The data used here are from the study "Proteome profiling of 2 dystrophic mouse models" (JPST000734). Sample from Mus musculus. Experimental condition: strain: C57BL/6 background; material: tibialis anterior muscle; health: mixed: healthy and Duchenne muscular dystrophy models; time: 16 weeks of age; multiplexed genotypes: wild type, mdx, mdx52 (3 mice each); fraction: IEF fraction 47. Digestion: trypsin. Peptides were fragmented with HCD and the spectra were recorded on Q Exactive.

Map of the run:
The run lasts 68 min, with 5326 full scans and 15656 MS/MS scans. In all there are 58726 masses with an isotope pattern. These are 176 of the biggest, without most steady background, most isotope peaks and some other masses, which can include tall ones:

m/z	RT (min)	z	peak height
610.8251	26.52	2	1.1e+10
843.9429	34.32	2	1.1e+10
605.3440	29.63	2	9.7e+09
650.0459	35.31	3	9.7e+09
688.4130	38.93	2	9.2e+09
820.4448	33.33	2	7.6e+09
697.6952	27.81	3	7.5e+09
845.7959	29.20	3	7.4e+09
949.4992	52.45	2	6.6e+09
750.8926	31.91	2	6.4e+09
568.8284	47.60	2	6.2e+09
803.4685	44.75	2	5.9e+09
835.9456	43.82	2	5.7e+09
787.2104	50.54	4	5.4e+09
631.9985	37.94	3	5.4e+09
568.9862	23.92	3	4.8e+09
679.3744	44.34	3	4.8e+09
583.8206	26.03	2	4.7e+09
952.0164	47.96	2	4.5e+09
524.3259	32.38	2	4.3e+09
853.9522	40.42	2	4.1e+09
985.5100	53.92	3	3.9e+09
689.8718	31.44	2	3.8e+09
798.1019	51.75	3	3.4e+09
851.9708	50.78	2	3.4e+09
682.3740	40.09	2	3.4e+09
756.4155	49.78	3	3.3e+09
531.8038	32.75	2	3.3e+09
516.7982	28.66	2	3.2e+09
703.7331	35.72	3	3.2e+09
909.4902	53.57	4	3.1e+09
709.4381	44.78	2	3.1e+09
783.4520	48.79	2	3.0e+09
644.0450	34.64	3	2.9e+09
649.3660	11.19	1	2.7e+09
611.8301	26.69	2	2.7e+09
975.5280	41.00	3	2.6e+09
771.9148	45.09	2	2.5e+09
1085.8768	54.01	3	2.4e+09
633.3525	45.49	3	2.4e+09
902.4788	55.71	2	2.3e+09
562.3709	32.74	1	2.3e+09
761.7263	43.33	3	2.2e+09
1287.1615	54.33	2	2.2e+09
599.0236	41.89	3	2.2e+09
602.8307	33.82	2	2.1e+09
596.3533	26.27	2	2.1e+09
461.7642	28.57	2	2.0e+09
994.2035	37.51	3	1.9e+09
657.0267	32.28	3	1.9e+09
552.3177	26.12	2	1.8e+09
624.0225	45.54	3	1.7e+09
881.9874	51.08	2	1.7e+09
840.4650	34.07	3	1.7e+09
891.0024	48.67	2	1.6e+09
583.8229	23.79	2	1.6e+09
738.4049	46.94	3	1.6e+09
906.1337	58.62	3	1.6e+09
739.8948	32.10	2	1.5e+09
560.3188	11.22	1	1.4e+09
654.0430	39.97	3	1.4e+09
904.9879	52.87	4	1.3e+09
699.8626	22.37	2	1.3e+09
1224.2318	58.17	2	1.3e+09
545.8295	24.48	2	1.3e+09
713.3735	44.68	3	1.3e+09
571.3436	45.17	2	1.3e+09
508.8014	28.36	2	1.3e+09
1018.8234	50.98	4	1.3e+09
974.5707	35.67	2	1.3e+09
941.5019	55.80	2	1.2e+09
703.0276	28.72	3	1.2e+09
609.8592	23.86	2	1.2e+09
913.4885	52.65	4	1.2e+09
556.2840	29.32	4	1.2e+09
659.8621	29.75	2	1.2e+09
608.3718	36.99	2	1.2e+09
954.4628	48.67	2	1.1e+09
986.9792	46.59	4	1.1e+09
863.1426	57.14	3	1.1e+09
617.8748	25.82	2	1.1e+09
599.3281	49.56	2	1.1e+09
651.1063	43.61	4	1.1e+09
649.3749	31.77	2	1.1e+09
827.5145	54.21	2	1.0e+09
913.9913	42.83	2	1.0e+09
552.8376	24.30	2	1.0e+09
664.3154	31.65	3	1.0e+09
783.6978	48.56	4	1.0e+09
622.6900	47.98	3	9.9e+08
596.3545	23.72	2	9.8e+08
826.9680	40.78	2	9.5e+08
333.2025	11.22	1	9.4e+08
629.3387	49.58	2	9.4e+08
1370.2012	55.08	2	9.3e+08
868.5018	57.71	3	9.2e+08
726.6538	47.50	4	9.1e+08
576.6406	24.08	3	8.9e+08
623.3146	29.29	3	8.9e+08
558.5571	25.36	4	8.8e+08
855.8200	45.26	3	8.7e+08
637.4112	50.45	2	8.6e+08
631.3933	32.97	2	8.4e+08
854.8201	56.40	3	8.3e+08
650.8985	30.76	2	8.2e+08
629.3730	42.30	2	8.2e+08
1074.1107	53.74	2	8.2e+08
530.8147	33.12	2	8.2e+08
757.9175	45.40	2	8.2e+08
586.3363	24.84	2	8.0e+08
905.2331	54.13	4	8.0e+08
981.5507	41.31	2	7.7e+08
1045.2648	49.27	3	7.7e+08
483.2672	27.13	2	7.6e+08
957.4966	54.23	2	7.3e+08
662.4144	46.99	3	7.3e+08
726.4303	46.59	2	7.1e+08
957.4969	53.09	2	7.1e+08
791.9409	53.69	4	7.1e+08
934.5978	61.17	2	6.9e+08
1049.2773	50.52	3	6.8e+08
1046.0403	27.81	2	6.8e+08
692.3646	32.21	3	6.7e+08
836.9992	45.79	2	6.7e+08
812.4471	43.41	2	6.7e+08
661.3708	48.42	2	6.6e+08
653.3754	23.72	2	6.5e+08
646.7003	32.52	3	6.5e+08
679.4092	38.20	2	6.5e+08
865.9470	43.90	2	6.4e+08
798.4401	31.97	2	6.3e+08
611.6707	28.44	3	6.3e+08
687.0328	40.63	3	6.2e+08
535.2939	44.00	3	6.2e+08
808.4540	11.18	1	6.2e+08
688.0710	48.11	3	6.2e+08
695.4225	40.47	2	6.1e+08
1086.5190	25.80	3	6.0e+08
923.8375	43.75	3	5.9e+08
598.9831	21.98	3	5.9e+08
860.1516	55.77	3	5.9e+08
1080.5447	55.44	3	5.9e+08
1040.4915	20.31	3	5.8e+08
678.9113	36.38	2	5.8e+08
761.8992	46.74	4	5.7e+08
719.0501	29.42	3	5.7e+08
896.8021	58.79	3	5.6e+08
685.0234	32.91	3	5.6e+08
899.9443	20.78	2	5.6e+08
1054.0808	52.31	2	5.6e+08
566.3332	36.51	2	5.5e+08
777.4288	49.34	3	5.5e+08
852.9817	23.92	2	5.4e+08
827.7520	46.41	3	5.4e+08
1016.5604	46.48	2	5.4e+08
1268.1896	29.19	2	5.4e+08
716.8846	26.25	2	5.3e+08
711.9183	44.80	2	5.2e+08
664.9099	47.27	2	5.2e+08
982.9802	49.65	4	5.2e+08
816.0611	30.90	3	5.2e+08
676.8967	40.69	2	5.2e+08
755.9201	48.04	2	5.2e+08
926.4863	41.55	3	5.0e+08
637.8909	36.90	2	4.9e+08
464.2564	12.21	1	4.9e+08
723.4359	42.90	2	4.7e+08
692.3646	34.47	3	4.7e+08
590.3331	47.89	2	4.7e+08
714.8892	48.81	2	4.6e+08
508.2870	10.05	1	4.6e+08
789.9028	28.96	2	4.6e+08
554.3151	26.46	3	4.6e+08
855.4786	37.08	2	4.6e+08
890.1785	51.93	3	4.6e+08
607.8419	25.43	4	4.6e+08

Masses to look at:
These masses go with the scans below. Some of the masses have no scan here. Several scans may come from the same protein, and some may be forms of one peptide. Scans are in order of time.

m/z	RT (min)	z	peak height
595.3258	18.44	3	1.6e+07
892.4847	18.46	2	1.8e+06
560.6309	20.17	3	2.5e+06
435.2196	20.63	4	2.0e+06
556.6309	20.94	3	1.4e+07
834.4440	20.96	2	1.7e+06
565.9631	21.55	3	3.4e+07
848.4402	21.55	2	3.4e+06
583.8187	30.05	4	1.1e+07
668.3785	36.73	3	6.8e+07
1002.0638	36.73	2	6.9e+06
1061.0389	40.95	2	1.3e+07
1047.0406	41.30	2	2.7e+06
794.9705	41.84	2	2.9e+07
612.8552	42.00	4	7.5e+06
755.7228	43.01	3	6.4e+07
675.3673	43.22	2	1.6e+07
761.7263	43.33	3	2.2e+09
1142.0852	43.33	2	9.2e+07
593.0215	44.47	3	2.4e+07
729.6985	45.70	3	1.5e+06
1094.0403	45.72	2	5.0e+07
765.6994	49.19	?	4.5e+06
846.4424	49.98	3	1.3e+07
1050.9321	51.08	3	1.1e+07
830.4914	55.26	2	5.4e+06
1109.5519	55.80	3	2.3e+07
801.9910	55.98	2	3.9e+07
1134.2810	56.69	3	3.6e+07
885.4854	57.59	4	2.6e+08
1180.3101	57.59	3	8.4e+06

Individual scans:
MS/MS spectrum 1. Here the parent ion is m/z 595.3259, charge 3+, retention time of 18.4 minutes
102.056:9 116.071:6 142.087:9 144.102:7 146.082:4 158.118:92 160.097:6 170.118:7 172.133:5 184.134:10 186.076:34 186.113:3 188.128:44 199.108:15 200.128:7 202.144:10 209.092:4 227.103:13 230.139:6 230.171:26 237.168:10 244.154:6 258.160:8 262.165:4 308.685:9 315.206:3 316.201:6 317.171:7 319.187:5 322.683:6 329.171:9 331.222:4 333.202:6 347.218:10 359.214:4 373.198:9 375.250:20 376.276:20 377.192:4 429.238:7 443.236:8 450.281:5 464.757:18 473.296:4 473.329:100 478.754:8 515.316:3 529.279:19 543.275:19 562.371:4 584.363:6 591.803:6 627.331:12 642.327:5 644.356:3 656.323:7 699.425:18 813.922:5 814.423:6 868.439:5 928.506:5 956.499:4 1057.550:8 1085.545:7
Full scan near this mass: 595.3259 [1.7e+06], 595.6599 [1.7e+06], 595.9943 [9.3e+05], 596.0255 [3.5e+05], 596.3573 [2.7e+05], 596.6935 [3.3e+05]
Assignments: 376.276 -> y1+ +K[TMT6plex] | 473.329 -> y2+ +P | 237.168 -> y2++ | 699.425 -> y4+ +PE | 359.214 -> b1+ +[TMT6plex]-E | 515.316 -> b2+ +R | 258.160 -> b2++ | 644.356 -> b3+ +E | 322.683 -> b3++ | 443.236 -> b6++ +PGS | 956.499 -> b7+ +A | 478.754 -> b7++ | 1085.545 -> b8+ +E | 543.275 -> b8++ | 591.803 -> b9++ +P | 656.323 -> b10++ +E | 584.363 -> y3-H2O+ | 627.331 -> b3-NH3+ | 868.439 -> b6-NH3+ | 331.222 -> a1+ | 928.506 -> a7+ | 1057.550 -> a8+ | 102.056 -> Imm-E | 230.171 -> cleaved tag
Top candidate: [TMT6plex]-EREPGSAEPEPK[TMT6plex] (prob. 99%)
Protein: OTU domain-containing protein 4 (Otud4, B2RRE7)

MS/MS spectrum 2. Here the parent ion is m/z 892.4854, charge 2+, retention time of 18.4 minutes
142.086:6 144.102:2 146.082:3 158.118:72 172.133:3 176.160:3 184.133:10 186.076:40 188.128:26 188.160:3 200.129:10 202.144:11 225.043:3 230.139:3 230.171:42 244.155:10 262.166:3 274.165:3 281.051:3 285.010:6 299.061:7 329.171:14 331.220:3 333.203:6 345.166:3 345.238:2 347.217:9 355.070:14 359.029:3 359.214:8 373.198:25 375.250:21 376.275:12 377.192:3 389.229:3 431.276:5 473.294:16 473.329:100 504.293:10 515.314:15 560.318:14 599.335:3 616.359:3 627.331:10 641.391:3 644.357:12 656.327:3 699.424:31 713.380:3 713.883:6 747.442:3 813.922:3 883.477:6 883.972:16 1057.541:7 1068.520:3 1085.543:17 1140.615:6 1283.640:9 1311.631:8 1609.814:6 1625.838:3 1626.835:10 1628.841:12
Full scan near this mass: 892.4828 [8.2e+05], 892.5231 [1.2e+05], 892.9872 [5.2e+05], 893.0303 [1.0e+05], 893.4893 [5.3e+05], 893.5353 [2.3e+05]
Same neutral mass as scan 1, at another charge and at about the same time. Recurring here: that scan's b1+, b2+, b3+, b8+, b10++, y1+, y2+ and y4+.
Assignments: 376.275 -> y1+ +K[TMT6plex] | 473.329 -> y2+ +P | 699.424 -> y4+ +PE | 1140.615 -> y9+ | 713.380 -> y11++ +RE | 359.214 -> b1+ +[TMT6plex]-E | 515.314 -> b2+ +R | 644.357 -> b3+ +E | 1085.543 -> b8+ | 1311.631 -> b10+ +PE | 656.327 -> b10++ | 627.331 -> b3-NH3+ | 1068.520 -> b8-NH3+ | 331.220 -> a1+ | 616.359 -> a3+ | 1057.541 -> a8+ | 1283.640 -> a10+ | 883.477 -> prec-H2O++ | 883.972 -> prec-NH3++ | 230.171 -> cleaved tag
Top candidate: [TMT6plex]-EREPGSAEPEPK[TMT6plex] (prob. 98%)
Protein: OTU domain-containing protein 4 (Otud4, B2RRE7)

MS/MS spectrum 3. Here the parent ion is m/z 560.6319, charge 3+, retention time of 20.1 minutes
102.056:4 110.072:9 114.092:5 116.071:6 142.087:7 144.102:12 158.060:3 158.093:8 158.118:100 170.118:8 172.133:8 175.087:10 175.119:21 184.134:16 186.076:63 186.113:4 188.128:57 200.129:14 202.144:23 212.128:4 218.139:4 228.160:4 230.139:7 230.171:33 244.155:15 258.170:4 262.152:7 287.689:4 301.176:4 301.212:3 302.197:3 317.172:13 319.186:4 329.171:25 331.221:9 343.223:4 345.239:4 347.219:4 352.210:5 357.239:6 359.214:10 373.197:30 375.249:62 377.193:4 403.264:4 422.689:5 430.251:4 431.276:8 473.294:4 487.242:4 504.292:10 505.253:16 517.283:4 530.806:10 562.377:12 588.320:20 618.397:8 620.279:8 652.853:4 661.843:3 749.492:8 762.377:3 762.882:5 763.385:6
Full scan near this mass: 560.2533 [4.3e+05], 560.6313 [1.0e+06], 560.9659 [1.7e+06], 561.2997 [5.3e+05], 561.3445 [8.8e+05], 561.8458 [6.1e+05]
Assignments: 175.119 -> y1+ +R | 377.193 -> y2+ +W[Oxidation] | 505.253 -> y3+ +Q | 620.279 -> y4+ +D | 359.214 -> b1+ +[TMT6plex]-E | 430.251 -> b2+ +A | 517.283 -> b3+ +S | 588.320 -> b4+ +A | 473.294 -> b5++ +K[TMT6plex] | 530.806 -> b6++ +D | 158.093 -> y1-NH3+ | 487.242 -> y3-H2O+ | 331.221 -> a1+ | 102.056 -> Imm-E | 230.171 -> cleaved tag
Top candidate: [TMT6plex]-EASAK[TMT6plex]DDQW[Oxidation]R (prob. 40%) or none of these (prob. 60%)
Protein: Myomesin-1 (Myom1, Q62234), if the peptide is right

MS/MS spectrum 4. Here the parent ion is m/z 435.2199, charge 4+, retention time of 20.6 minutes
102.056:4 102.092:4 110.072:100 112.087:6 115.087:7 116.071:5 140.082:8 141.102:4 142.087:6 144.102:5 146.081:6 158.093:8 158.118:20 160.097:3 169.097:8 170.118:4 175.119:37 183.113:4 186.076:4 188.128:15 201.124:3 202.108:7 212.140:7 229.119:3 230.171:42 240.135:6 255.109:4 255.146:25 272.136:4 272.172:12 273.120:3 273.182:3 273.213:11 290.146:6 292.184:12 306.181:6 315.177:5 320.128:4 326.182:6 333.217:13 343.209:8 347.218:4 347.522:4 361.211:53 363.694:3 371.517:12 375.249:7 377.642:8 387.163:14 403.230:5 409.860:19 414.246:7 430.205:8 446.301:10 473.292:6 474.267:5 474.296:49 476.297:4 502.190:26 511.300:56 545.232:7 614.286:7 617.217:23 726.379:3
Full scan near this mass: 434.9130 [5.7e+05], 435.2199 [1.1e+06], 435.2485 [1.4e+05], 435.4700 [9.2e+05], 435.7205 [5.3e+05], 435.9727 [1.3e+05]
Assignments: 175.119 -> y1+ +R | 272.172 -> y2+ +P | 343.209 -> y3+ +A | 414.246 -> y4+ +A | 511.300 -> y5+ +P | 361.211 -> b1+ +[TMT6plex]-M | 474.296 -> b2+ +L | 306.181 -> b3++ +H | 726.379 -> b4+ +D | 363.694 -> b4++ | 371.517 -> b7+++ +N[Deamidated]RD | 614.286 -> b8++ +D | 409.860 -> b8+++ | 158.093 -> y1-NH3+ | 255.146 -> y2-NH3+ | 326.182 -> y3-NH3+ | 333.217 -> a1+ | 446.301 -> a2+ | 141.102 -> internal PA-CO | 169.097 -> internal PA | 240.135 -> internal PAA | 272.136 -> internal N[Deamidated]R | 387.163 -> internal DN[Deamidated]R | 502.190 -> internal DN[Deamidated]RD | 110.072 -> Imm-H | 112.087 -> Imm-R-NH3 | 230.171 -> cleaved tag
Top candidate: [TMT6plex]-MLHDN[Deamidated]RDDPAAPR (prob. 70%) or [TMT6plex]-MLHDNR[Deamidated]DDPAAPR (prob. 25%)
These differ only in where the modification sits.
Protein: PDZ and LIM domain protein 3 (Pdlim3, O70209)

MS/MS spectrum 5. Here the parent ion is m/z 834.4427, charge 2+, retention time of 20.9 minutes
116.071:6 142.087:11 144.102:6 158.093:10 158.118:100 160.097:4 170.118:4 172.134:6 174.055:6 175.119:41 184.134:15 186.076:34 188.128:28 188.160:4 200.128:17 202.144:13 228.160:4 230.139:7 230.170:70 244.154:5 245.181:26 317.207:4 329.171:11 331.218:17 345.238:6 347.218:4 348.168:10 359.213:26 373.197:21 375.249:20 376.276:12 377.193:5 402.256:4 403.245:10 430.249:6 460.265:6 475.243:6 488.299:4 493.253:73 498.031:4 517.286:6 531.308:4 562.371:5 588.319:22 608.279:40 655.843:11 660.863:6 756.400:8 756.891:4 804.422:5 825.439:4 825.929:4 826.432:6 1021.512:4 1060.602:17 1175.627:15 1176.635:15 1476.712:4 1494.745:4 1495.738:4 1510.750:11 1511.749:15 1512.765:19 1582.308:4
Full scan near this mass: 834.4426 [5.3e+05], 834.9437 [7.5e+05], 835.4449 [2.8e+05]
Assignments: 175.119 -> y1+ +R | 493.253 -> y3+ +QW[Trp->Kynurenin] | 608.279 -> y4+ +D | 359.213 -> b1+ +[TMT6plex]-E | 430.249 -> b2+ +A | 517.286 -> b3+ +S | 588.319 -> b4+ +A | 1060.602 -> b6+ +K[TMT6plex]D | 1175.627 -> b7+ +D | 158.093 -> y1-NH3+ | 348.168 -> y2-NH3+ | 475.243 -> y3-H2O+ | 331.218 -> a1+ | 402.256 -> a2+ | 825.439 -> prec-H2O++ | 825.929 -> prec-NH3++ | 230.170 -> cleaved tag | 826.432 -> prec-NH3++ M+1 | 1176.635 -> b7+ M+1
Top candidate: [TMT6plex]-EASAK[TMT6plex]DDQW[Trp->Kynurenin]R (prob. 90%)
Protein: Myomesin-1 (Myom1, Q62234)

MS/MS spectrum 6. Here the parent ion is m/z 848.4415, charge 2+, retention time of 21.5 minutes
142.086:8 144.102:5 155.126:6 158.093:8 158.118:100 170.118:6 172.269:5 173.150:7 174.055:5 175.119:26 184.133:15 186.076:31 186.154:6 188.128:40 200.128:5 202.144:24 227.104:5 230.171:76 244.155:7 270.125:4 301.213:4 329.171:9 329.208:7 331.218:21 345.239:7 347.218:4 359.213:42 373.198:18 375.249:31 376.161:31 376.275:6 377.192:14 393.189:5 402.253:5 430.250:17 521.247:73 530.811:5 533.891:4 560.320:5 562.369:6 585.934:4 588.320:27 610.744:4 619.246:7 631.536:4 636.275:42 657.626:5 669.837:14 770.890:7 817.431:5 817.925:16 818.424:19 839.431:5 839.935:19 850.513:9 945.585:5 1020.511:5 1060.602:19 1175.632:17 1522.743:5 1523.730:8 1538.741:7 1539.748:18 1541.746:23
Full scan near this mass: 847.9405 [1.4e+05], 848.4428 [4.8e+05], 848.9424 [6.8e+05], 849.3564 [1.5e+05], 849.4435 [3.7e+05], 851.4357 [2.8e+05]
Compared with scan 5, the neutral mass is about 28.00 Da heavier. Recurring here: that scan's b1+, b2+, b4+, b6+, b7+ and y1+. Moved by the same mass: that scan's y3+ to 521.247, y4+ to 636.275.
Assignments: 175.119 -> y1+ +R | 393.189 -> y2+ +W[Dioxidation] | 521.247 -> y3+ +Q | 636.275 -> y4+ +D | 359.213 -> b1+ +[TMT6plex]-E | 430.250 -> b2+ +A | 588.320 -> b4+ +SA | 945.585 -> b5+ +K[TMT6plex] | 1060.602 -> b6+ +D | 530.811 -> b6++ | 1175.632 -> b7+ +D | 158.093 -> y1-NH3+ | 619.246 -> y4-NH3+ | 331.218 -> a1+ | 402.253 -> a2+ | 839.431 -> prec-H2O++ | 230.171 -> cleaved tag
Top candidate: [TMT6plex]-EASAK[TMT6plex]DDQW[Dioxidation]R (prob. 90%)
Protein: Myomesin-1 (Myom1, Q62234)

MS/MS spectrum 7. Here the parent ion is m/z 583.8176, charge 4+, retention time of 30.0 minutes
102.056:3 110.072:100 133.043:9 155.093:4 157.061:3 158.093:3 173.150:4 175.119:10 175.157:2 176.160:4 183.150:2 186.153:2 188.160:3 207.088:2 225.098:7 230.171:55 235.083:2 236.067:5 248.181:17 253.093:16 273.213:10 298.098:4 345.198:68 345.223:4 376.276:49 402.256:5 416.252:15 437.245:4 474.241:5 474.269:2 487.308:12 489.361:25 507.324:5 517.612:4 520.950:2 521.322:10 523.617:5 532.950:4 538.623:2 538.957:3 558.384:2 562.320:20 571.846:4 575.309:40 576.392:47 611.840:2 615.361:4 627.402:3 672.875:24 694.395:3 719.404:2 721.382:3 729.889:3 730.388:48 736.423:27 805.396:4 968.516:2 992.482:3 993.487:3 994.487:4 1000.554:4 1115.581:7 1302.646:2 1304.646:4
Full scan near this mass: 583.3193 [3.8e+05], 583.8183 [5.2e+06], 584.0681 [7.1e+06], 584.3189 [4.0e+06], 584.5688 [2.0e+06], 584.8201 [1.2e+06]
Assignments: 376.276 -> y1+ +K[TMT6plex] | 489.361 -> y2+ +L | 576.392 -> y3+ +S | 736.423 -> y4+ +C[Carbamidomethyl] | 437.245 -> y5++ +H | 345.198 -> b1+ +[TMT6plex]-N[Deamidated] | 474.241 -> b2+ +E | 416.252 -> b3++ +K[TMT6plex] | 521.322 -> b5++ +PL | 571.846 -> b6++ +T | 615.361 -> b7++ +S | 672.875 -> b8++ +D | 730.388 -> b9++ +D | 532.950 -> b10+++ +H | 558.384 -> y3-H2O+ | 721.382 -> b9-H2O++ | 225.098 -> internal DH-CO | 253.093 -> internal DH | 298.098 -> internal HC[Carbamidomethyl] | 487.308 -> internal EK[TMT6plex] | 102.056 -> Imm-E | 110.072 -> Imm-H | 133.043 -> Imm-C(cam) | 230.171 -> cleaved tag
Top candidate: [TMT6plex]-N[Deamidated]EK[TMT6plex]PLTSDDHC[Carbamidomethyl]SLK[TMT6plex] (prob. 99%)
Protein: Myomesin-1 (Myom1, Q62234)

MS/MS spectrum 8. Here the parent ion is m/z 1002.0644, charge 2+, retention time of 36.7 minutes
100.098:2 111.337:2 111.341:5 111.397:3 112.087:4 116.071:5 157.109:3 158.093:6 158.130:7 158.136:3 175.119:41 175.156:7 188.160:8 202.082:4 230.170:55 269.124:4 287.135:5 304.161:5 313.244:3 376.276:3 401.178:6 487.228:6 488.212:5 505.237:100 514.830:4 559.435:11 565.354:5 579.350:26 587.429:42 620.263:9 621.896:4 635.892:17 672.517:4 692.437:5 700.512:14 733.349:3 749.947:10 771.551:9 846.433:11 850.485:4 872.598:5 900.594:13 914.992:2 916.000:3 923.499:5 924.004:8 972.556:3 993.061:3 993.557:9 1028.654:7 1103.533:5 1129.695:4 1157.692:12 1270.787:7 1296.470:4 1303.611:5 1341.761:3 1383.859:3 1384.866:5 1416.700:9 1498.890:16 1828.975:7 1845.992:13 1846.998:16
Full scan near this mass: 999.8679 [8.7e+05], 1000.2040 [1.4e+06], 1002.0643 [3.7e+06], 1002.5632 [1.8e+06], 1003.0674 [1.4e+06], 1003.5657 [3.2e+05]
Assignments: 175.119 -> y1+ +R | 304.161 -> y2+ +E | 505.237 -> y4+ +SN | 620.263 -> y5+ +D | 733.349 -> y6+ +L | 846.433 -> y7+ +L | 1103.533 -> y9+ +QE | 1303.611 -> y11+ +AE | 1416.700 -> y12+ +L | 587.429 -> b1+ +[TMT6plex]-K[TMT6plex] | 700.512 -> b2+ +L | 771.551 -> b3+ +A | 900.594 -> b4+ +E | 1028.654 -> b5+ +Q | 1157.692 -> b6+ +E | 579.350 -> b6++ | 1270.787 -> b7+ +L | 635.892 -> b7++ | 1383.859 -> b8+ +L | 692.437 -> b8++ | 1498.890 -> b9+ +D | 749.947 -> b9++ | 850.485 -> b11++ +SN | 157.109 -> y1-H2O+ | 158.093 -> y1-NH3+ | 287.135 -> y2-NH3+ | 401.178 -> y3-NH3+ | 487.228 -> y4-H2O+ | 488.212 -> y4-NH3+ | 559.435 -> a1+ | 672.517 -> a2+ | 872.598 -> a4+ | 1129.695 -> a6+ | 993.061 -> prec-H2O++ | 993.557 -> prec-NH3++ | 202.082 -> internal SN | 112.087 -> Imm-R-NH3 | 230.170 -> cleaved tag | 1384.866 -> b8+ M+1
Top candidate: [TMT6plex]-K[TMT6plex]LAEQELLDSNER (prob. 99%)
Protein: Myosin-3 (Myh3, P13541)

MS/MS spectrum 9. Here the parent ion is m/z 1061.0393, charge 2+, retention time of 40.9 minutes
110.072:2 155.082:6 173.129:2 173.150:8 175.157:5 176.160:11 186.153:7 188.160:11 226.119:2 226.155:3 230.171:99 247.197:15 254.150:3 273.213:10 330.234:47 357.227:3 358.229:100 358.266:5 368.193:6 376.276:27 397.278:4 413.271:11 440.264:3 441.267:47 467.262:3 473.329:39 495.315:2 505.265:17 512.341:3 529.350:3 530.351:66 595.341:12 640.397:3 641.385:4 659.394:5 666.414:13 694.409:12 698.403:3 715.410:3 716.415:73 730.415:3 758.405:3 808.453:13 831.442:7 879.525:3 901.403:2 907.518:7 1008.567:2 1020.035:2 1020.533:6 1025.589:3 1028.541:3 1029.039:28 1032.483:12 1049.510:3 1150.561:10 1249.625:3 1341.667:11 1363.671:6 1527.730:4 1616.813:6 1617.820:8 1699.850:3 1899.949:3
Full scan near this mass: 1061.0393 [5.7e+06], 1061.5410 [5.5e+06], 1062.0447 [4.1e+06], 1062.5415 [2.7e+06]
Assignments: 376.276 -> y1+ +K[TMT6plex] | 473.329 -> y2+ +P | 530.351 -> y3+ +G | 659.394 -> y4+ +E | 716.415 -> y5+ +G | 831.442 -> y6+ +D | 1049.510 -> y7+ +W[Dioxidation] | 1150.561 -> y8+ +T | 1249.625 -> y9+ +V | 1363.671 -> y10+ +N | 1616.813 -> y13+ +PGV | 358.229 -> b1+ +[TMT6plex]-Q | 505.265 -> b2+ +M[Oxidation] | 758.405 -> b5+ +PGV | 358.266 -> y1-H2O+ | 512.341 -> y3-H2O+ | 641.385 -> y4-H2O+ | 698.403 -> y5-H2O+ | 1032.483 -> y7-NH3+ | 1699.850 -> y14-CH4SO+ | 441.267 -> b2-CH4SO+ | 595.341 -> b4-CH4SO+ | 694.409 -> b5-CH4SO+ | 808.453 -> b6-CH4SO+ | 907.518 -> b7-CH4SO+ | 1008.567 -> b8-CH4SO+ | 1341.667 -> b10-CH4SO+ | 1527.730 -> b12-CH4SO+ | 330.234 -> a1+ | 730.415 -> a5+ | 1029.039 -> prec-CH4SO++ | 155.082 -> internal PG | 254.150 -> internal PGV | 368.193 -> internal PGVN | 467.262 -> internal PGVNV | 230.171 -> cleaved tag | 1617.820 -> y13+ M+1
Top candidate: [TMT6plex]-QM[Oxidation]PGVNVTW[Dioxidation]DGEGPK[TMT6plex] (prob. 90%)
Protein: Pyruvate dehydrogenase protein X component, mitochondrial (Pdhx, Q8BKZ9)

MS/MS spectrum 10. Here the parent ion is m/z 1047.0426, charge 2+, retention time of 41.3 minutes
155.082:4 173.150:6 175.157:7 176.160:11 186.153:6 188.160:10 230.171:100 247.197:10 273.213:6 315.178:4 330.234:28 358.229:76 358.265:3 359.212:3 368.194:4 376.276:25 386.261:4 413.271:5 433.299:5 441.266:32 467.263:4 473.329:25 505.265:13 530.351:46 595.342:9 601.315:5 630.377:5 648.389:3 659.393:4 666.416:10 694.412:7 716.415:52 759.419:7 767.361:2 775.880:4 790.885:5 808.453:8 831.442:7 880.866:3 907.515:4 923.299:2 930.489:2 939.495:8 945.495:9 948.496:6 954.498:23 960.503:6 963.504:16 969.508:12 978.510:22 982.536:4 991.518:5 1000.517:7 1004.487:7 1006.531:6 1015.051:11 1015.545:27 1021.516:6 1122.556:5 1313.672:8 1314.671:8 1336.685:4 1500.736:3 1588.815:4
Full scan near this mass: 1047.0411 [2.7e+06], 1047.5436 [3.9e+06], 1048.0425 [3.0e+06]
Relative to scan 9, the neutral mass is about 27.99 Da lighter. Shared peaks include that scan's b1+, b2+, y1+, y2+, y3+, y4+, y5+ and y6+. Shifted by that mass: that scan's y7+ to 1021.516, y8+ to 1122.556, y13+ to 1588.815.
Assignments: 376.276 -> y1+ +K[TMT6plex] | 473.329 -> y2+ +P | 530.351 -> y3+ +G | 659.393 -> y4+ +E | 716.415 -> y5+ +G | 831.442 -> y6+ +D | 1021.516 -> y7+ +W[Trp->Kynurenin] | 1122.556 -> y8+ +T | 1588.815 -> y13+ | 358.229 -> b1+ +[TMT6plex]-Q | 505.265 -> b2+ +M[Oxidation] | 358.265 -> y1-H2O+ | 1004.487 -> y7-NH3+ | 441.266 -> b2-CH4SO+ | 595.342 -> b4-CH4SO+ | 694.412 -> b5-CH4SO+ | 808.453 -> b6-CH4SO+ | 907.515 -> b7-CH4SO+ | 954.498 -> b7-NH3+ | 1313.672 -> b10-CH4SO+ | 330.234 -> a1+ | 155.082 -> internal PG | 368.194 -> internal PGVN | 467.263 -> internal PGVNV | 230.171 -> cleaved tag | 1314.671 -> b10-CH4SO+ M+1
Top candidate: [TMT6plex]-QM[Oxidation]PGVNVTW[Trp->Kynurenin]DGEGPK[TMT6plex] (prob. 90%)
Protein: Pyruvate dehydrogenase protein X component, mitochondrial (Pdhx, Q8BKZ9)

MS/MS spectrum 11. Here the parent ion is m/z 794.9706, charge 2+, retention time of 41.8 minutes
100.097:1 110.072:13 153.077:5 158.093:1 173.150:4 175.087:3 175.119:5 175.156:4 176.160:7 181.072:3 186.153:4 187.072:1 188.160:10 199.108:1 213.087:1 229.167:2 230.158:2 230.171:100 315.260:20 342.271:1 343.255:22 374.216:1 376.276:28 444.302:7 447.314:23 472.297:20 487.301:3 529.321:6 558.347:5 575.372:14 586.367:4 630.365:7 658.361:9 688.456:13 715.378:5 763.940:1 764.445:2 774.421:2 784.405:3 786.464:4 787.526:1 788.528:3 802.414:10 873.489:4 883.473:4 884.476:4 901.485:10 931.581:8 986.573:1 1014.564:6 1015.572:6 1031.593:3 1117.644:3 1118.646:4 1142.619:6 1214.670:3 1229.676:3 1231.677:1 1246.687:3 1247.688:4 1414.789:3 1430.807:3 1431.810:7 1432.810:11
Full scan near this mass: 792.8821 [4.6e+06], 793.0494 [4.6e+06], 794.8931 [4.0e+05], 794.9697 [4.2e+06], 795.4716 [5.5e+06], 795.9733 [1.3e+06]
Assignments: 376.276 -> y1+ +K[TMT6plex] | 447.314 -> y2+ +A | 575.372 -> y3+ +Q | 688.456 -> y4+ +L | 787.526 -> y5+ +V | 931.581 -> y7+ +GS | 1117.644 -> y9+ +GE | 1246.687 -> y10+ +E | 343.255 -> b1+ +[TMT6plex]-I | 472.297 -> b2+ +E | 529.321 -> b3+ +G | 658.361 -> b4+ +E | 715.378 -> b5+ +G | 802.414 -> b6+ +S | 901.485 -> b7+ +V | 1014.564 -> b8+ +L | 1142.619 -> b9+ +Q | 558.347 -> y3-NH3+ | 784.405 -> b6-H2O+ | 883.473 -> b7-H2O+ | 315.260 -> a1+ | 444.302 -> a2+ | 630.365 -> a4+ | 774.421 -> a6+ | 873.489 -> a7+ | 986.573 -> a8+ | 786.464 -> prec-NH3++ | 187.072 -> internal EG | 230.171 -> cleaved tag | 884.476 -> b7-H2O+ M+1 | 1015.572 -> b8+ M+1 | 1118.646 -> y9+ M+1 | 1247.688 -> y10+ M+1
Top candidate: [TMT6plex]-IEGEGSVLQAK[TMT6plex] (prob. 99%)
Protein: Major vault protein (Mvp, Q9EQK5)

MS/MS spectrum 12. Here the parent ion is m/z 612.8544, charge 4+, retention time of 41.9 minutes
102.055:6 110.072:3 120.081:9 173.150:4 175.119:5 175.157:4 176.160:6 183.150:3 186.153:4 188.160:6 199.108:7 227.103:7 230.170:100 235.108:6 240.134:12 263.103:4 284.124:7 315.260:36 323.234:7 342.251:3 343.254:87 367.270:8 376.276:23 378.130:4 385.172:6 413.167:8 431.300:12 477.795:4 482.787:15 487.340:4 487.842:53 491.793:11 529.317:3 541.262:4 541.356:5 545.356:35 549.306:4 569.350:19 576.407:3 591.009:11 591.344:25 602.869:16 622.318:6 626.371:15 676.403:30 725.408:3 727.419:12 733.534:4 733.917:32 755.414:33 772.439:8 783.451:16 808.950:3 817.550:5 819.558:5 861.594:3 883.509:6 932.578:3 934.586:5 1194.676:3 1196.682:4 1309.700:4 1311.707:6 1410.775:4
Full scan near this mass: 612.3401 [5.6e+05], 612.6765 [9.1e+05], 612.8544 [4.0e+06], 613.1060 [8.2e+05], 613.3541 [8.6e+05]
Assignments: 376.276 -> y1+ +K[TMT6plex] | 733.534 -> y2+ +K[TMT6plex] | 367.270 -> y2++ | 861.594 -> y3+ +Q | 431.300 -> y3++ | 487.842 -> y4++ +I | 545.356 -> y5++ +D | 602.869 -> y6++ +D | 676.403 -> y7++ +F | 733.917 -> y8++ +D | 783.451 -> y9++ +V | 883.509 -> b6+ | 491.793 -> b7++ +V | 549.306 -> b8++ +D | 725.408 -> y8-NH3++ | 482.787 -> b7-H2O++ | 183.150 -> a2+ | 284.124 -> internal PEG | 378.130 -> internal DFD | 413.167 -> internal PEGE | 102.055 -> Imm-E | 120.081 -> Imm-F | 230.170 -> cleaved tag
Top candidate: IPEGEK[TMT6plex]VDFDDIQK[TMT6plex]K[TMT6plex] (prob. 99%)
Protein: Troponin T, fast skeletal muscle (Tnnt3, Q9QZ47)

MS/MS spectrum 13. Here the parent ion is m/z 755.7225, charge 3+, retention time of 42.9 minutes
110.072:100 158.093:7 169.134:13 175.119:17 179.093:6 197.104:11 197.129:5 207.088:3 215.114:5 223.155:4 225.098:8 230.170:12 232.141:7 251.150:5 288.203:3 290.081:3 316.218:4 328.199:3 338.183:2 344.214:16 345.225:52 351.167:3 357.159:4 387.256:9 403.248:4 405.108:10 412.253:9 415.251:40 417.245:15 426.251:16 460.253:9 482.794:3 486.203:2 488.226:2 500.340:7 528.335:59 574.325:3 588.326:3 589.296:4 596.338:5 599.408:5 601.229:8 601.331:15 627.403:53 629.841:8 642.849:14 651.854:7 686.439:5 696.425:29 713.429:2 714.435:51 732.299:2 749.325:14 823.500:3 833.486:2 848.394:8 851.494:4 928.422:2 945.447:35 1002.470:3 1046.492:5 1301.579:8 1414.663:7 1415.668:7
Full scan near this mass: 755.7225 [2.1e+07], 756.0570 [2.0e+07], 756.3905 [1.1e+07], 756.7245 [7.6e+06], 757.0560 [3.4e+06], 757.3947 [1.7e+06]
Assignments: 175.119 -> y1+ +R | 232.141 -> y2+ +G | 345.225 -> y3+ +I | 460.253 -> y4+ +D | 589.296 -> y5+ +E | 749.325 -> y6+ +C[Carbamidomethyl] | 848.394 -> y7+ +V | 945.447 -> y8+ +P | 1046.492 -> y9+ +T | 1301.579 -> y12+ +D[Dehydrated]GT | 1414.663 -> y13+ +L | 344.214 -> b1+ +[TMT6plex]-N | 415.251 -> b2+ +A | 528.335 -> b3+ +L | 627.403 -> b4+ +V | 714.435 -> b5+ +S | 851.494 -> b6+ +H | 426.251 -> b6++ | 482.794 -> b7++ +L | 158.093 -> y1-NH3+ | 215.114 -> y2-NH3+ | 328.199 -> y3-NH3+ | 732.299 -> y6-NH3+ | 928.422 -> y8-NH3+ | 696.425 -> b5-H2O+ | 833.486 -> b6-H2O+ | 417.245 -> b6-H2O++ | 601.331 -> b10-H2O++ | 651.854 -> b11-H2O++ | 316.218 -> a1+ | 387.256 -> a2+ | 500.340 -> a3+ | 599.408 -> a4+ | 686.439 -> a5+ | 823.500 -> a6+ | 169.134 -> internal PV-CO | 197.104 -> internal SH-CO | 197.129 -> internal PV | 207.088 -> internal SH-H2O | 223.155 -> internal HL-CO | 225.098 -> internal SH | 251.150 -> internal HL | 290.081 -> internal C[Carbamidomethyl]E | 338.183 -> internal SHL | 357.159 -> internal PVC[Carbamidomethyl] | 405.108 -> internal C[Carbamidomethyl]ED | 486.203 -> internal PVC[Carbamidomethyl]E | 601.229 -> internal PVC[Carbamidomethyl]ED | 110.072 -> Imm-H | 230.170 -> cleaved tag | 1415.668 -> y13+ M+1
Top candidate: [TMT6plex]-NALVSHLD[Dehydrated]GTTPVC[Carbamidomethyl]EDIGR (prob. 75%) or [TMT6plex]-NALVSHLDGT[Dehydrated]TPVC[Carbamidomethyl]EDIGR (prob. 10%)
These differ only in where the modification sits.
Protein: Cytochrome b-c1 complex subunit 1, mitochondrial (Uqcrc1, Q9CZ13)

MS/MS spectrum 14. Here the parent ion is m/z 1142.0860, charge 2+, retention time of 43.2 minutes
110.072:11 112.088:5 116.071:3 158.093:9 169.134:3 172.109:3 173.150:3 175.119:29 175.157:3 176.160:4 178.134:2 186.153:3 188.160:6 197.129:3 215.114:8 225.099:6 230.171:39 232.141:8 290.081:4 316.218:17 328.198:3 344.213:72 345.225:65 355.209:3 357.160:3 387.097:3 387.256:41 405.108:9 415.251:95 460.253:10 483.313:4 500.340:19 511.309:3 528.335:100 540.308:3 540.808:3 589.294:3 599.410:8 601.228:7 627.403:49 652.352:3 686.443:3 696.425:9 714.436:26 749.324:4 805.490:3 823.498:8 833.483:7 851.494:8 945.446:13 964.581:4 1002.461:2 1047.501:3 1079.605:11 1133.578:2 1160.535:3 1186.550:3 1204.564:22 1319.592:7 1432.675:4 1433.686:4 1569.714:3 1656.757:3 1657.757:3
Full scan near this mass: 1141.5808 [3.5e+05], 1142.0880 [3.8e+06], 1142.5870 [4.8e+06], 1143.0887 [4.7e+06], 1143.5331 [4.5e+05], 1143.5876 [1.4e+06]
Assignments: 175.119 -> y1+ +R | 232.141 -> y2+ +G | 345.225 -> y3+ +I | 460.253 -> y4+ +D | 589.294 -> y5+ +E | 749.324 -> y6+ +C[Carbamidomethyl] | 945.446 -> y8+ +PV | 1204.564 -> y11+ +GTT | 1319.592 -> y12+ +D | 1432.675 -> y13+ +L | 1656.757 -> y15+ +SH | 344.213 -> b1+ +[TMT6plex]-N | 415.251 -> b2+ +A | 528.335 -> b3+ +L | 627.403 -> b4+ +V | 714.436 -> b5+ +S | 851.494 -> b6+ +H | 964.581 -> b7+ +L | 1079.605 -> b8+ +D | 158.093 -> y1-NH3+ | 215.114 -> y2-NH3+ | 328.198 -> y3-NH3+ | 1186.550 -> y11-H2O+ | 511.309 -> b3-NH3+ | 696.425 -> b5-H2O+ | 833.483 -> b6-H2O+ | 316.218 -> a1+ | 387.256 -> a2+ | 500.340 -> a3+ | 599.410 -> a4+ | 686.443 -> a5+ | 823.498 -> a6+ | 1133.578 -> prec-NH3++ | 169.134 -> internal PV-CO | 197.129 -> internal PV | 225.099 -> internal SH | 290.081 -> internal C[Carbamidomethyl]E | 357.160 -> internal PVC[Carbamidomethyl] | 387.097 -> internal C[Carbamidomethyl]ED-H2O | 405.108 -> internal C[Carbamidomethyl]ED | 601.228 -> internal PVC[Carbamidomethyl]ED | 110.072 -> Imm-H | 112.088 -> Imm-R-NH3 | 230.171 -> cleaved tag | 1433.686 -> y13+ M+1 | 1657.757 -> y15+ M+1
Top candidate: [TMT6plex]-NALVSHLDGTTPVC[Carbamidomethyl]EDIGR (prob. 99%)
Protein: Cytochrome b-c1 complex subunit 1, mitochondrial (Uqcrc1, Q9CZ13)

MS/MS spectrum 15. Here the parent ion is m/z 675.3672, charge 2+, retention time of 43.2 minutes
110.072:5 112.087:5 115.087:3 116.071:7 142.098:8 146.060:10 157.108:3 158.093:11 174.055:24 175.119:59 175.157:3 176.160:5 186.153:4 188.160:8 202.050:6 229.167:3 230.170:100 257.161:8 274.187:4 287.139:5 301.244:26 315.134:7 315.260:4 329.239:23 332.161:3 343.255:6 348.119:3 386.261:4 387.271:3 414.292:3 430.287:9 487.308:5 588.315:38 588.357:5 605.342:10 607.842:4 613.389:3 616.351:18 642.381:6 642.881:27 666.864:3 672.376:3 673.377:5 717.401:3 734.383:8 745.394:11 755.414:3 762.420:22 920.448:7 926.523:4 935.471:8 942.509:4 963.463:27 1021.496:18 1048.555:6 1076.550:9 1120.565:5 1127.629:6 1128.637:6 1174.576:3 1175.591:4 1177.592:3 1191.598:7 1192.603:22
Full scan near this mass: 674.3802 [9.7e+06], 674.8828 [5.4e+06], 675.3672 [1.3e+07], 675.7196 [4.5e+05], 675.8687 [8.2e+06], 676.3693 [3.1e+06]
Assignments: 175.119 -> y1+ +R | 274.187 -> y2+ +V | 387.271 -> y3+ +L | 605.342 -> y4+ +W[Dioxidation] | 734.383 -> y5+ +E | 920.448 -> y7+ +GE | 1021.496 -> y8+ +T | 329.239 -> b1+ +[TMT6plex]-V | 430.287 -> b2+ +T | 487.308 -> b3+ +G | 616.351 -> b4+ +E | 745.394 -> b5+ +E | 963.463 -> b6+ +W[Dioxidation] | 1076.550 -> b7+ +L | 157.108 -> y1-H2O+ | 158.093 -> y1-NH3+ | 257.161 -> y2-NH3+ | 588.315 -> y4-NH3+ | 301.244 -> a1+ | 588.357 -> a4+ | 717.401 -> a5+ | 935.471 -> a6+ | 1048.555 -> a7+ | 332.161 -> internal W[Dioxidation]L | 348.119 -> internal EW[Dioxidation] | 112.087 -> Imm-R-NH3 | 230.170 -> cleaved tag
Top candidate: [TMT6plex]-VTGEEW[Dioxidation]LVR (prob. 90%)
Protein: Major vault protein (Mvp, Q9EQK5)

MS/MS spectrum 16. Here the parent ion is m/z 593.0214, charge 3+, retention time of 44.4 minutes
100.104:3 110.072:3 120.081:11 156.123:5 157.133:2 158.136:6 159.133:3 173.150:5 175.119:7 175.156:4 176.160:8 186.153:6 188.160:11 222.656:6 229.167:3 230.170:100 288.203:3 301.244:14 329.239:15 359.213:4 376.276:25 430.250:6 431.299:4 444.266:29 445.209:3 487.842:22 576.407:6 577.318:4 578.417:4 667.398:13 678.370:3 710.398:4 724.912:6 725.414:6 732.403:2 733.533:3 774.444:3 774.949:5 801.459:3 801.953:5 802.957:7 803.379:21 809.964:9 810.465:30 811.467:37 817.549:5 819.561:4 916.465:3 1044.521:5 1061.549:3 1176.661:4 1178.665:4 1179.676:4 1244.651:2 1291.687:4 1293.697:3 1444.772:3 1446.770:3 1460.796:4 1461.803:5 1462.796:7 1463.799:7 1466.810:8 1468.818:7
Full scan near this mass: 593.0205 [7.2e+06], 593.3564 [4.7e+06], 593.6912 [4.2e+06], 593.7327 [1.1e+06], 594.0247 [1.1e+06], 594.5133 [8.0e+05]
Assignments: 376.276 -> y1+ +K[TMT6plex] | 733.533 -> y2+ +K[TMT6plex] | 431.299 -> y3++ +Q | 487.842 -> y4++ +I | 667.398 -> y7++ +FD[Dehydrated]D | 724.912 -> y8++ +D | 329.239 -> b1+ +[TMT6plex]-V | 444.266 -> b2+ +D | 803.379 -> b5+ +FD[Dehydrated]D | 916.465 -> b6+ +I | 1044.521 -> b7+ +Q | 301.244 -> a1+ | 120.081 -> Imm-F | 230.170 -> cleaved tag | 725.414 -> y8++ M+1
Top candidate: [TMT6plex]-VDFD[Dehydrated]DIQK[TMT6plex]K[TMT6plex] (prob. 45%) or [TMT6plex]-VDFDD[Dehydrated]IQK[TMT6plex]K[TMT6plex] (prob. 45%)
These differ only in where the modification sits.
Protein: Troponin T, fast skeletal muscle (Tnnt3, Q9QZ47)

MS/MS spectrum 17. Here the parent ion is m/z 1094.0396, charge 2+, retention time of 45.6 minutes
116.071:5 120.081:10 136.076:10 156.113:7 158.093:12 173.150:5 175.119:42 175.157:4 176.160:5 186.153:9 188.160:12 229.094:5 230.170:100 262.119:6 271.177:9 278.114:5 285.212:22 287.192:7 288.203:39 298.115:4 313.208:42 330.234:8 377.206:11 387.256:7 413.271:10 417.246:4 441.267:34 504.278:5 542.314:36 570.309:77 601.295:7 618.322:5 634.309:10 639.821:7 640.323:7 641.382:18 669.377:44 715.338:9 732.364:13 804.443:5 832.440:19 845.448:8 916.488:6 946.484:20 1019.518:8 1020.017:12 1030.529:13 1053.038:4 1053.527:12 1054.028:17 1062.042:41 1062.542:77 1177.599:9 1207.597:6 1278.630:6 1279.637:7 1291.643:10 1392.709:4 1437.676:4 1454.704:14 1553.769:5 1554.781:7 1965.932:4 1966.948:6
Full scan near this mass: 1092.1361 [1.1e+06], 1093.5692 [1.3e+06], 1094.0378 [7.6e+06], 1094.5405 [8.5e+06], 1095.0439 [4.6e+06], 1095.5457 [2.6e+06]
Assignments: 175.119 -> y1+ +R | 288.203 -> y2+ +I | 417.246 -> y3+ +E | 504.278 -> y4+ +S | 618.322 -> y5+ +N | 732.364 -> y6+ +N | 845.448 -> y7+ +I | 916.488 -> y8+ +A | 1030.529 -> y9+ +N | 1177.599 -> y10+ +F | 1291.643 -> y11+ +N | 1454.704 -> y12+ +Y | 1553.769 -> y13+ +V | 377.206 -> b1+ +[TMT6plex]-M[Oxidation] | 634.309 -> b3+ +QE | 158.093 -> y1-NH3+ | 271.177 -> y2-NH3+ | 601.295 -> y5-NH3+ | 715.338 -> y6-NH3+ | 441.267 -> b2-CH4SO+ | 570.309 -> b3-CH4SO+ | 669.377 -> b4-CH4SO+ | 832.440 -> b5-CH4SO+ | 946.484 -> b6-CH4SO+ | 1207.597 -> b8-CH4SO+ | 1278.630 -> b9-CH4SO+ | 1062.042 -> prec-CH4SO++ | 120.081 -> Imm-F | 136.076 -> Imm-Y | 230.170 -> cleaved tag | 1062.542 -> prec-CH4SO++ M+1 | 1279.637 -> b9-CH4SO+ M+1 | 1554.781 -> y13+ M+1
Top candidate: [TMT6plex]-M[Oxidation]QEVYNFNAINNSEIR (prob. 99%)
Protein: Leukotriene A-4 hydrolase (Lta4h, P24527)

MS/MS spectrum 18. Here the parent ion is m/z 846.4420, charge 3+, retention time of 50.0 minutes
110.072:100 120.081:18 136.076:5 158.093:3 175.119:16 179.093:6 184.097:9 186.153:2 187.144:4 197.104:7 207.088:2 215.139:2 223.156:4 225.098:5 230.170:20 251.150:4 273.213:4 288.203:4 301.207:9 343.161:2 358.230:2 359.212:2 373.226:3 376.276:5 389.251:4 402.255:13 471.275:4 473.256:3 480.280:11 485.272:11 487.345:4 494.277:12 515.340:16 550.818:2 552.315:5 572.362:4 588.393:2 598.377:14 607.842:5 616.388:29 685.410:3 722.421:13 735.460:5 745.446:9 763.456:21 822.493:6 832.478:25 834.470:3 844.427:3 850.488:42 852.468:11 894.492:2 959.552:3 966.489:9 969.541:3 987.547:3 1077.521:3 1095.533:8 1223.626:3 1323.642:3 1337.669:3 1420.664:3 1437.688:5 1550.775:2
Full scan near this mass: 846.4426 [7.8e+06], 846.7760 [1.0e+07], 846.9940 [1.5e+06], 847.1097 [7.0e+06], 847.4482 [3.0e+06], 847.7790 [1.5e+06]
Assignments: 175.119 -> y1+ +R | 288.203 -> y2+ +I | 389.251 -> y3+ +T | 552.315 -> y4+ +Y | 722.421 -> y6+ +GL | 966.489 -> y8+ +DE | 1095.533 -> y9+ +E | 1323.642 -> y10+ +K[Succinyl] | 1437.688 -> y11+ +N | 1550.775 -> y12+ +L | 301.207 -> b1+ +[TMT6plex]-A | 402.255 -> b2+ +T | 515.340 -> b3+ +L | 616.388 -> b4+ +T | 763.456 -> b5+ +F | 850.488 -> b6+ +S | 987.547 -> b7+ +H | 494.277 -> b7++ | 550.818 -> b8++ +L | 607.842 -> b9++ +N | 158.093 -> y1-NH3+ | 1077.521 -> y9-H2O+ | 1420.664 -> y11-NH3+ | 598.377 -> b4-H2O+ | 745.446 -> b5-H2O+ | 832.478 -> b6-H2O+ | 969.541 -> b7-H2O+ | 485.272 -> b7-H2O++ | 273.213 -> a1+ | 487.345 -> a3+ | 588.393 -> a4+ | 735.460 -> a5+ | 822.493 -> a6+ | 959.552 -> a7+ | 187.144 -> internal TL-CO | 197.104 -> internal SH-CO | 207.088 -> internal SH-H2O | 215.139 -> internal TL | 223.156 -> internal HL-CO | 225.098 -> internal SH | 251.150 -> internal HL | 343.161 -> internal NK[Succinyl] | 110.072 -> Imm-H | 120.081 -> Imm-F | 136.076 -> Imm-Y | 230.170 -> cleaved tag
Top candidate: [TMT6plex]-ATLTFSHLNK[Succinyl]EDEGLYTIR (prob. 90%)
Protein: Myomesin-1 (Myom1, Q62234)

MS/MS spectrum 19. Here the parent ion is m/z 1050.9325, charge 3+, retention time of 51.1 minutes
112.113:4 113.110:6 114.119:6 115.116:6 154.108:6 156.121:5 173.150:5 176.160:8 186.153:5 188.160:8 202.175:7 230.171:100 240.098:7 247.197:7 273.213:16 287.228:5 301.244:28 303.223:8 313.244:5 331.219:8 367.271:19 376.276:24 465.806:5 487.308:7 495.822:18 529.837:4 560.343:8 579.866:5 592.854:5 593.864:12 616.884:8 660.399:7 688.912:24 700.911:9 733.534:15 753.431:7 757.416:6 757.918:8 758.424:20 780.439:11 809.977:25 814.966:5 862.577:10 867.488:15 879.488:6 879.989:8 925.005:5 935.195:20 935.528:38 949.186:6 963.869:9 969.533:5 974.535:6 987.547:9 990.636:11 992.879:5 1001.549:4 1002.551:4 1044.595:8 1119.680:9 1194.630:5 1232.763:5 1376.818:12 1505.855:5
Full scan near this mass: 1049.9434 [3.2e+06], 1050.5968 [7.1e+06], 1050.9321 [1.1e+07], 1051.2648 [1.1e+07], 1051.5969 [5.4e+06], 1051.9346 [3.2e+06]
Assignments: 376.276 -> y1+ +K[TMT6plex] | 733.534 -> y2+ +K[TMT6plex] | 367.271 -> y2++ | 862.577 -> y3+ +E | 990.636 -> y4+ +Q | 495.822 -> y4++ | 1119.680 -> y5+ +E | 560.343 -> y5++ | 1232.763 -> y6+ +L | 616.884 -> y6++ | 660.399 -> y7++ +S | 487.308 -> y4-NH3++ | 1044.595 -> prec-H2O+++ | 230.171 -> cleaved tag
Top candidate: [TMT6plex]-SK[TMT6plex]LEQQVDDLESSLEQEK[TMT6plex]K[TMT6plex] picked at isotope +1 (prob. 90%)
Protein: Myosin-3 (Myh3, P13541)

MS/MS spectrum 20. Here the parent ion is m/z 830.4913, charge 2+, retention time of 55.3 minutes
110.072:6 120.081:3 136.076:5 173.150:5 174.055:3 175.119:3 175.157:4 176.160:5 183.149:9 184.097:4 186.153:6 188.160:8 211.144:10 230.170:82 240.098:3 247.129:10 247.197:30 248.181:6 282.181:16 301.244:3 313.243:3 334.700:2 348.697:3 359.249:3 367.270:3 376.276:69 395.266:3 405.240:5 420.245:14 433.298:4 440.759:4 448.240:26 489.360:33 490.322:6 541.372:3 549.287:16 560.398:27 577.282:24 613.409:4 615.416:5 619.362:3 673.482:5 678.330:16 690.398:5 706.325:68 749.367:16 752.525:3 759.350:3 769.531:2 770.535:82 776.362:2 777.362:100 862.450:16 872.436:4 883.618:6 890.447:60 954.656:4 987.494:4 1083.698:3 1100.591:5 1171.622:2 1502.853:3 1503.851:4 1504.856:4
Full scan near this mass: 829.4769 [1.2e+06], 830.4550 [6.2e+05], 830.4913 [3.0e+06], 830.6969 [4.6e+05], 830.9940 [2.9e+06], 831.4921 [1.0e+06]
Assignments: 376.276 -> y1+ +K[TMT6plex] | 489.360 -> y2+ +L | 560.398 -> y3+ +A | 673.482 -> y4+ +L | 770.535 -> y5+ +P | 883.618 -> y6+ +I | 954.656 -> y7+ +A | 1083.698 -> y8+ +E | 448.240 -> b1+ +[TMT6plex]-W[Dioxidation] | 577.282 -> b2+ +E | 706.325 -> b3+ +E | 777.362 -> b4+ +A | 890.447 -> b5+ +I | 987.494 -> b6+ +P | 1100.591 -> b7+ +L | 1171.622 -> b8+ +A | 359.249 -> y1-NH3+ | 759.350 -> b4-H2O+ | 872.436 -> b5-H2O+ | 420.245 -> a1+ | 549.287 -> a2+ | 678.330 -> a3+ | 749.367 -> a4+ | 862.450 -> a5+ | 183.149 -> internal IP-CO | 211.144 -> internal IP | 282.181 -> internal AIP | 395.266 -> internal AIPL | 230.170 -> cleaved tag
Top candidate: [TMT6plex]-W[Dioxidation]EEAIPLALK[TMT6plex] (prob. 90%)
Protein: Leukotriene A-4 hydrolase (Lta4h, P24527)

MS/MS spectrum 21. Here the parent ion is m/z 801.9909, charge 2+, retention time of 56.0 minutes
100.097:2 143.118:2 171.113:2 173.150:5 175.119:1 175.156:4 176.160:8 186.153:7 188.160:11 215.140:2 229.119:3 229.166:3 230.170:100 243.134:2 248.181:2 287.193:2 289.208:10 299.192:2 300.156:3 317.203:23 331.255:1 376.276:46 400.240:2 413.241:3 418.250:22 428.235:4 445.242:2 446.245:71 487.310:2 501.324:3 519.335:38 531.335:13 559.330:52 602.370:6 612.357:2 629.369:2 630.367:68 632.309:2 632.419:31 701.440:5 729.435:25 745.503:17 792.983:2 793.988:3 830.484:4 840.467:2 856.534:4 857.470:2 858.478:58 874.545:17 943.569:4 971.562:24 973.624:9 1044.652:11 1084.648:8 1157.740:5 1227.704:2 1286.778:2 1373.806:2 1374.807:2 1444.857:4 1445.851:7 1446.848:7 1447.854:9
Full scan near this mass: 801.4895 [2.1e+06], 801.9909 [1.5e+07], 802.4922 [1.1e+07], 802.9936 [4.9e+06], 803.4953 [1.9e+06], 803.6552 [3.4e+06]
Assignments: 376.276 -> y1+ +K[TMT6plex] | 519.335 -> y2+ +E[Methyl] | 632.419 -> y3+ +L | 745.503 -> y4+ +I | 874.545 -> y5+ +E | 487.310 -> y6++ +V | 1044.652 -> y7+ +A | 1157.740 -> y8+ +L | 1286.778 -> y9+ +E | 317.203 -> b1+ +[TMT6plex]-S | 446.245 -> b2+ +E | 559.330 -> b3+ +L | 630.367 -> b4+ +A | 729.435 -> b5+ +V | 858.478 -> b6+ +E | 971.562 -> b7+ +I | 1084.648 -> b8+ +L | 1227.704 -> b9+ +E[Methyl] | 501.324 -> y2-H2O+ | 856.534 -> y5-H2O+ | 428.235 -> b2-H2O+ | 612.357 -> b4-H2O+ | 840.467 -> b6-H2O+ | 289.208 -> a1+ | 418.250 -> a2+ | 531.335 -> a3+ | 602.370 -> a4+ | 701.440 -> a5+ | 830.484 -> a6+ | 943.569 -> a7+ | 792.983 -> prec-H2O++ | 143.118 -> internal AV-CO | 171.113 -> internal AV | 215.140 -> internal EL-CO | 229.119 -> internal VE | 243.134 -> internal EL | 300.156 -> internal AVE | 413.241 -> internal ELAV | 230.170 -> cleaved tag
Top candidate: [TMT6plex]-SELAVEILE[Methyl]K[TMT6plex] (prob. 90%)
Protein: Myomesin-1 (Myom1, Q62234)

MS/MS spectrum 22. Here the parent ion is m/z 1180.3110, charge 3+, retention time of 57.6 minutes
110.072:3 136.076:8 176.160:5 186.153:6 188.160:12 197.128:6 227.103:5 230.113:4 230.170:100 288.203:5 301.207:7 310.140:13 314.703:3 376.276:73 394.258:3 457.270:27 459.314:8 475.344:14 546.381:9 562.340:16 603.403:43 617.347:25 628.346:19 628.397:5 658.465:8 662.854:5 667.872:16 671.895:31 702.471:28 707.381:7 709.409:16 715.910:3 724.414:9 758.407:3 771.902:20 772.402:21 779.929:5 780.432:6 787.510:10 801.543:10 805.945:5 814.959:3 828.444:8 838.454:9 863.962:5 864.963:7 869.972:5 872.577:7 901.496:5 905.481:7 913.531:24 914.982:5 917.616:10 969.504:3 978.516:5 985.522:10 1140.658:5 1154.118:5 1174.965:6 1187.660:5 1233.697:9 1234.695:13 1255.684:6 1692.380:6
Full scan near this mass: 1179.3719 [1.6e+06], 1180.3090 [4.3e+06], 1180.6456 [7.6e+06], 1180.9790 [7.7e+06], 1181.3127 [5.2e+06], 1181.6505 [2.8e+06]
Assignments: 376.276 -> y1+ +K[TMT6plex] | 562.340 -> y3+ +GE | 709.409 -> y4+ +F | 838.454 -> y5+ +E | 985.522 -> y6+ +F | 671.895 -> y7++ +K[TMT6plex] | 779.929 -> y9++ +TD | 301.207 -> b1+ +[TMT6plex]-A | 658.465 -> b2+ +K[TMT6plex] | 787.510 -> b3+ +E | 394.258 -> b3++ | 1233.697 -> b6+ +LW[Dioxidation]D | 617.347 -> b6++ | 667.872 -> b7++ +T | 724.414 -> b8++ +L | 805.945 -> b9++ +Y | 869.972 -> b10++ +Q | 136.076 -> Imm-Y | 230.170 -> cleaved tag | 780.432 -> y9++ M+1 | 1234.695 -> b6+ M+1
Top candidate: [TMT6plex]-AK[TMT6plex]ELW[Dioxidation]DTLYQLETDK[TMT6plex]FEFGEK[TMT6plex] (prob. 85%) or none of these (prob. 15%)
Protein: Troponin T, fast skeletal muscle (Tnnt3, Q9QZ47)

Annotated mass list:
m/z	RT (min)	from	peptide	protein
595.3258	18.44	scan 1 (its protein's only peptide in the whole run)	[TMT6plex]-EREPGSAEPEPK[TMT6plex]	Otud4 (rests on one peptide)
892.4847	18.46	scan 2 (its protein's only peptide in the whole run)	[TMT6plex]-EREPGSAEPEPK[TMT6plex]	Otud4 (rests on one peptide)
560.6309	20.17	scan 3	[TMT6plex]-EASAK[TMT6plex]DDQW[Oxidation]R (only a guess)	Myom1, if the peptide is right
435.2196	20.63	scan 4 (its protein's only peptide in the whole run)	[TMT6plex]-MLHDN[Deamidated]RDDPAAPR (site uncertain)	Pdlim3 (rests on one peptide)
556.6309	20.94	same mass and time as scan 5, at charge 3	[TMT6plex]-EASAK[TMT6plex]DDQW[Trp->Kynurenin]R	Myom1
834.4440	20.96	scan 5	[TMT6plex]-EASAK[TMT6plex]DDQW[Trp->Kynurenin]R	Myom1
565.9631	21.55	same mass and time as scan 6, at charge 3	[TMT6plex]-EASAK[TMT6plex]DDQW[Dioxidation]R	Myom1
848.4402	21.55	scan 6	[TMT6plex]-EASAK[TMT6plex]DDQW[Dioxidation]R	Myom1
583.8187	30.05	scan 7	[TMT6plex]-N[Deamidated]EK[TMT6plex]PLTSDDHC[Carbamidomethyl]SLK[TMT6plex]	Myom1
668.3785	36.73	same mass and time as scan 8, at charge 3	[TMT6plex]-K[TMT6plex]LAEQELLDSNER	Myh3
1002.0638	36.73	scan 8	[TMT6plex]-K[TMT6plex]LAEQELLDSNER	Myh3
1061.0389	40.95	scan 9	[TMT6plex]-QM[Oxidation]PGVNVTW[Dioxidation]DGEGPK[TMT6plex]	Pdhx
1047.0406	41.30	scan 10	[TMT6plex]-QM[Oxidation]PGVNVTW[Trp->Kynurenin]DGEGPK[TMT6plex]	Pdhx
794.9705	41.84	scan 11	[TMT6plex]-IEGEGSVLQAK[TMT6plex]	Mvp
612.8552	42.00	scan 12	IPEGEK[TMT6plex]VDFDDIQK[TMT6plex]K[TMT6plex]	Tnnt3
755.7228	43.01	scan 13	[TMT6plex]-NALVSHLD[Dehydrated]GTTPVC[Carbamidomethyl]EDIGR (site uncertain)	Uqcrc1
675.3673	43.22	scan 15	[TMT6plex]-VTGEEW[Dioxidation]LVR	Mvp
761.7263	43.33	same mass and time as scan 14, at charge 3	[TMT6plex]-NALVSHLDGTTPVC[Carbamidomethyl]EDIGR	Uqcrc1
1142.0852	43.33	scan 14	[TMT6plex]-NALVSHLDGTTPVC[Carbamidomethyl]EDIGR	Uqcrc1
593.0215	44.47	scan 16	[TMT6plex]-VDFD[Dehydrated]DIQK[TMT6plex]K[TMT6plex] (site uncertain)	Tnnt3
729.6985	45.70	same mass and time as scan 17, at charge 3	[TMT6plex]-M[Oxidation]QEVYNFNAINNSEIR	Lta4h
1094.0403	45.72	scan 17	[TMT6plex]-M[Oxidation]QEVYNFNAINNSEIR	Lta4h
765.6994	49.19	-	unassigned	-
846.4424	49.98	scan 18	[TMT6plex]-ATLTFSHLNK[Succinyl]EDEGLYTIR	Myom1
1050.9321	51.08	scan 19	[TMT6plex]-SK[TMT6plex]LEQQVDDLESSLEQEK[TMT6plex]K[TMT6plex] picked at isotope +1	Myh3
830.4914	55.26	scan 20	[TMT6plex]-W[Dioxidation]EEAIPLALK[TMT6plex]	Lta4h
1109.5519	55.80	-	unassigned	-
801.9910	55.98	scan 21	[TMT6plex]-SELAVEILE[Methyl]K[TMT6plex]	Myom1
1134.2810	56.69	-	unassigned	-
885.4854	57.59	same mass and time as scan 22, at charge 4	[TMT6plex]-AK[TMT6plex]ELW[Dioxidation]DTLYQLETDK[TMT6plex]FEFGEK[TMT6plex]	Tnnt3
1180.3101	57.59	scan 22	[TMT6plex]-AK[TMT6plex]ELW[Dioxidation]DTLYQLETDK[TMT6plex]FEFGEK[TMT6plex]	Tnnt3

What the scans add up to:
- Scans 5, 6, 7, 18 and 21: 4 peptides of Myomesin-1 (Myom1, Q62234). These scans cover residues 445-463, 1061-1070, 1230-1239 and 1591-1604 of its 1667 residues. Scan 3 may belong here too.
- Scans 8 and 19: 2 peptides of Myosin-3 (Myh3, P13541). These scans cover residues 1026-1044 and 1701-1713 of its 1940 residues.
- Scans 11 and 15: 2 peptides of Major vault protein (Mvp, Q9EQK5). These scans cover residues 191-199 and 735-745 of its 861 residues.
- Scans 12, 16 and 22: 3 peptides of Troponin T, fast skeletal muscle (Tnnt3, Q9QZ47). These scans cover residues 62-76 and 214-234 of its 272 residues.
- Scans 17 and 20: 2 peptides of Leukotriene A-4 hydrolase (Lta4h, P24527). These scans cover residues 521-536 and 548-557 of its 611 residues.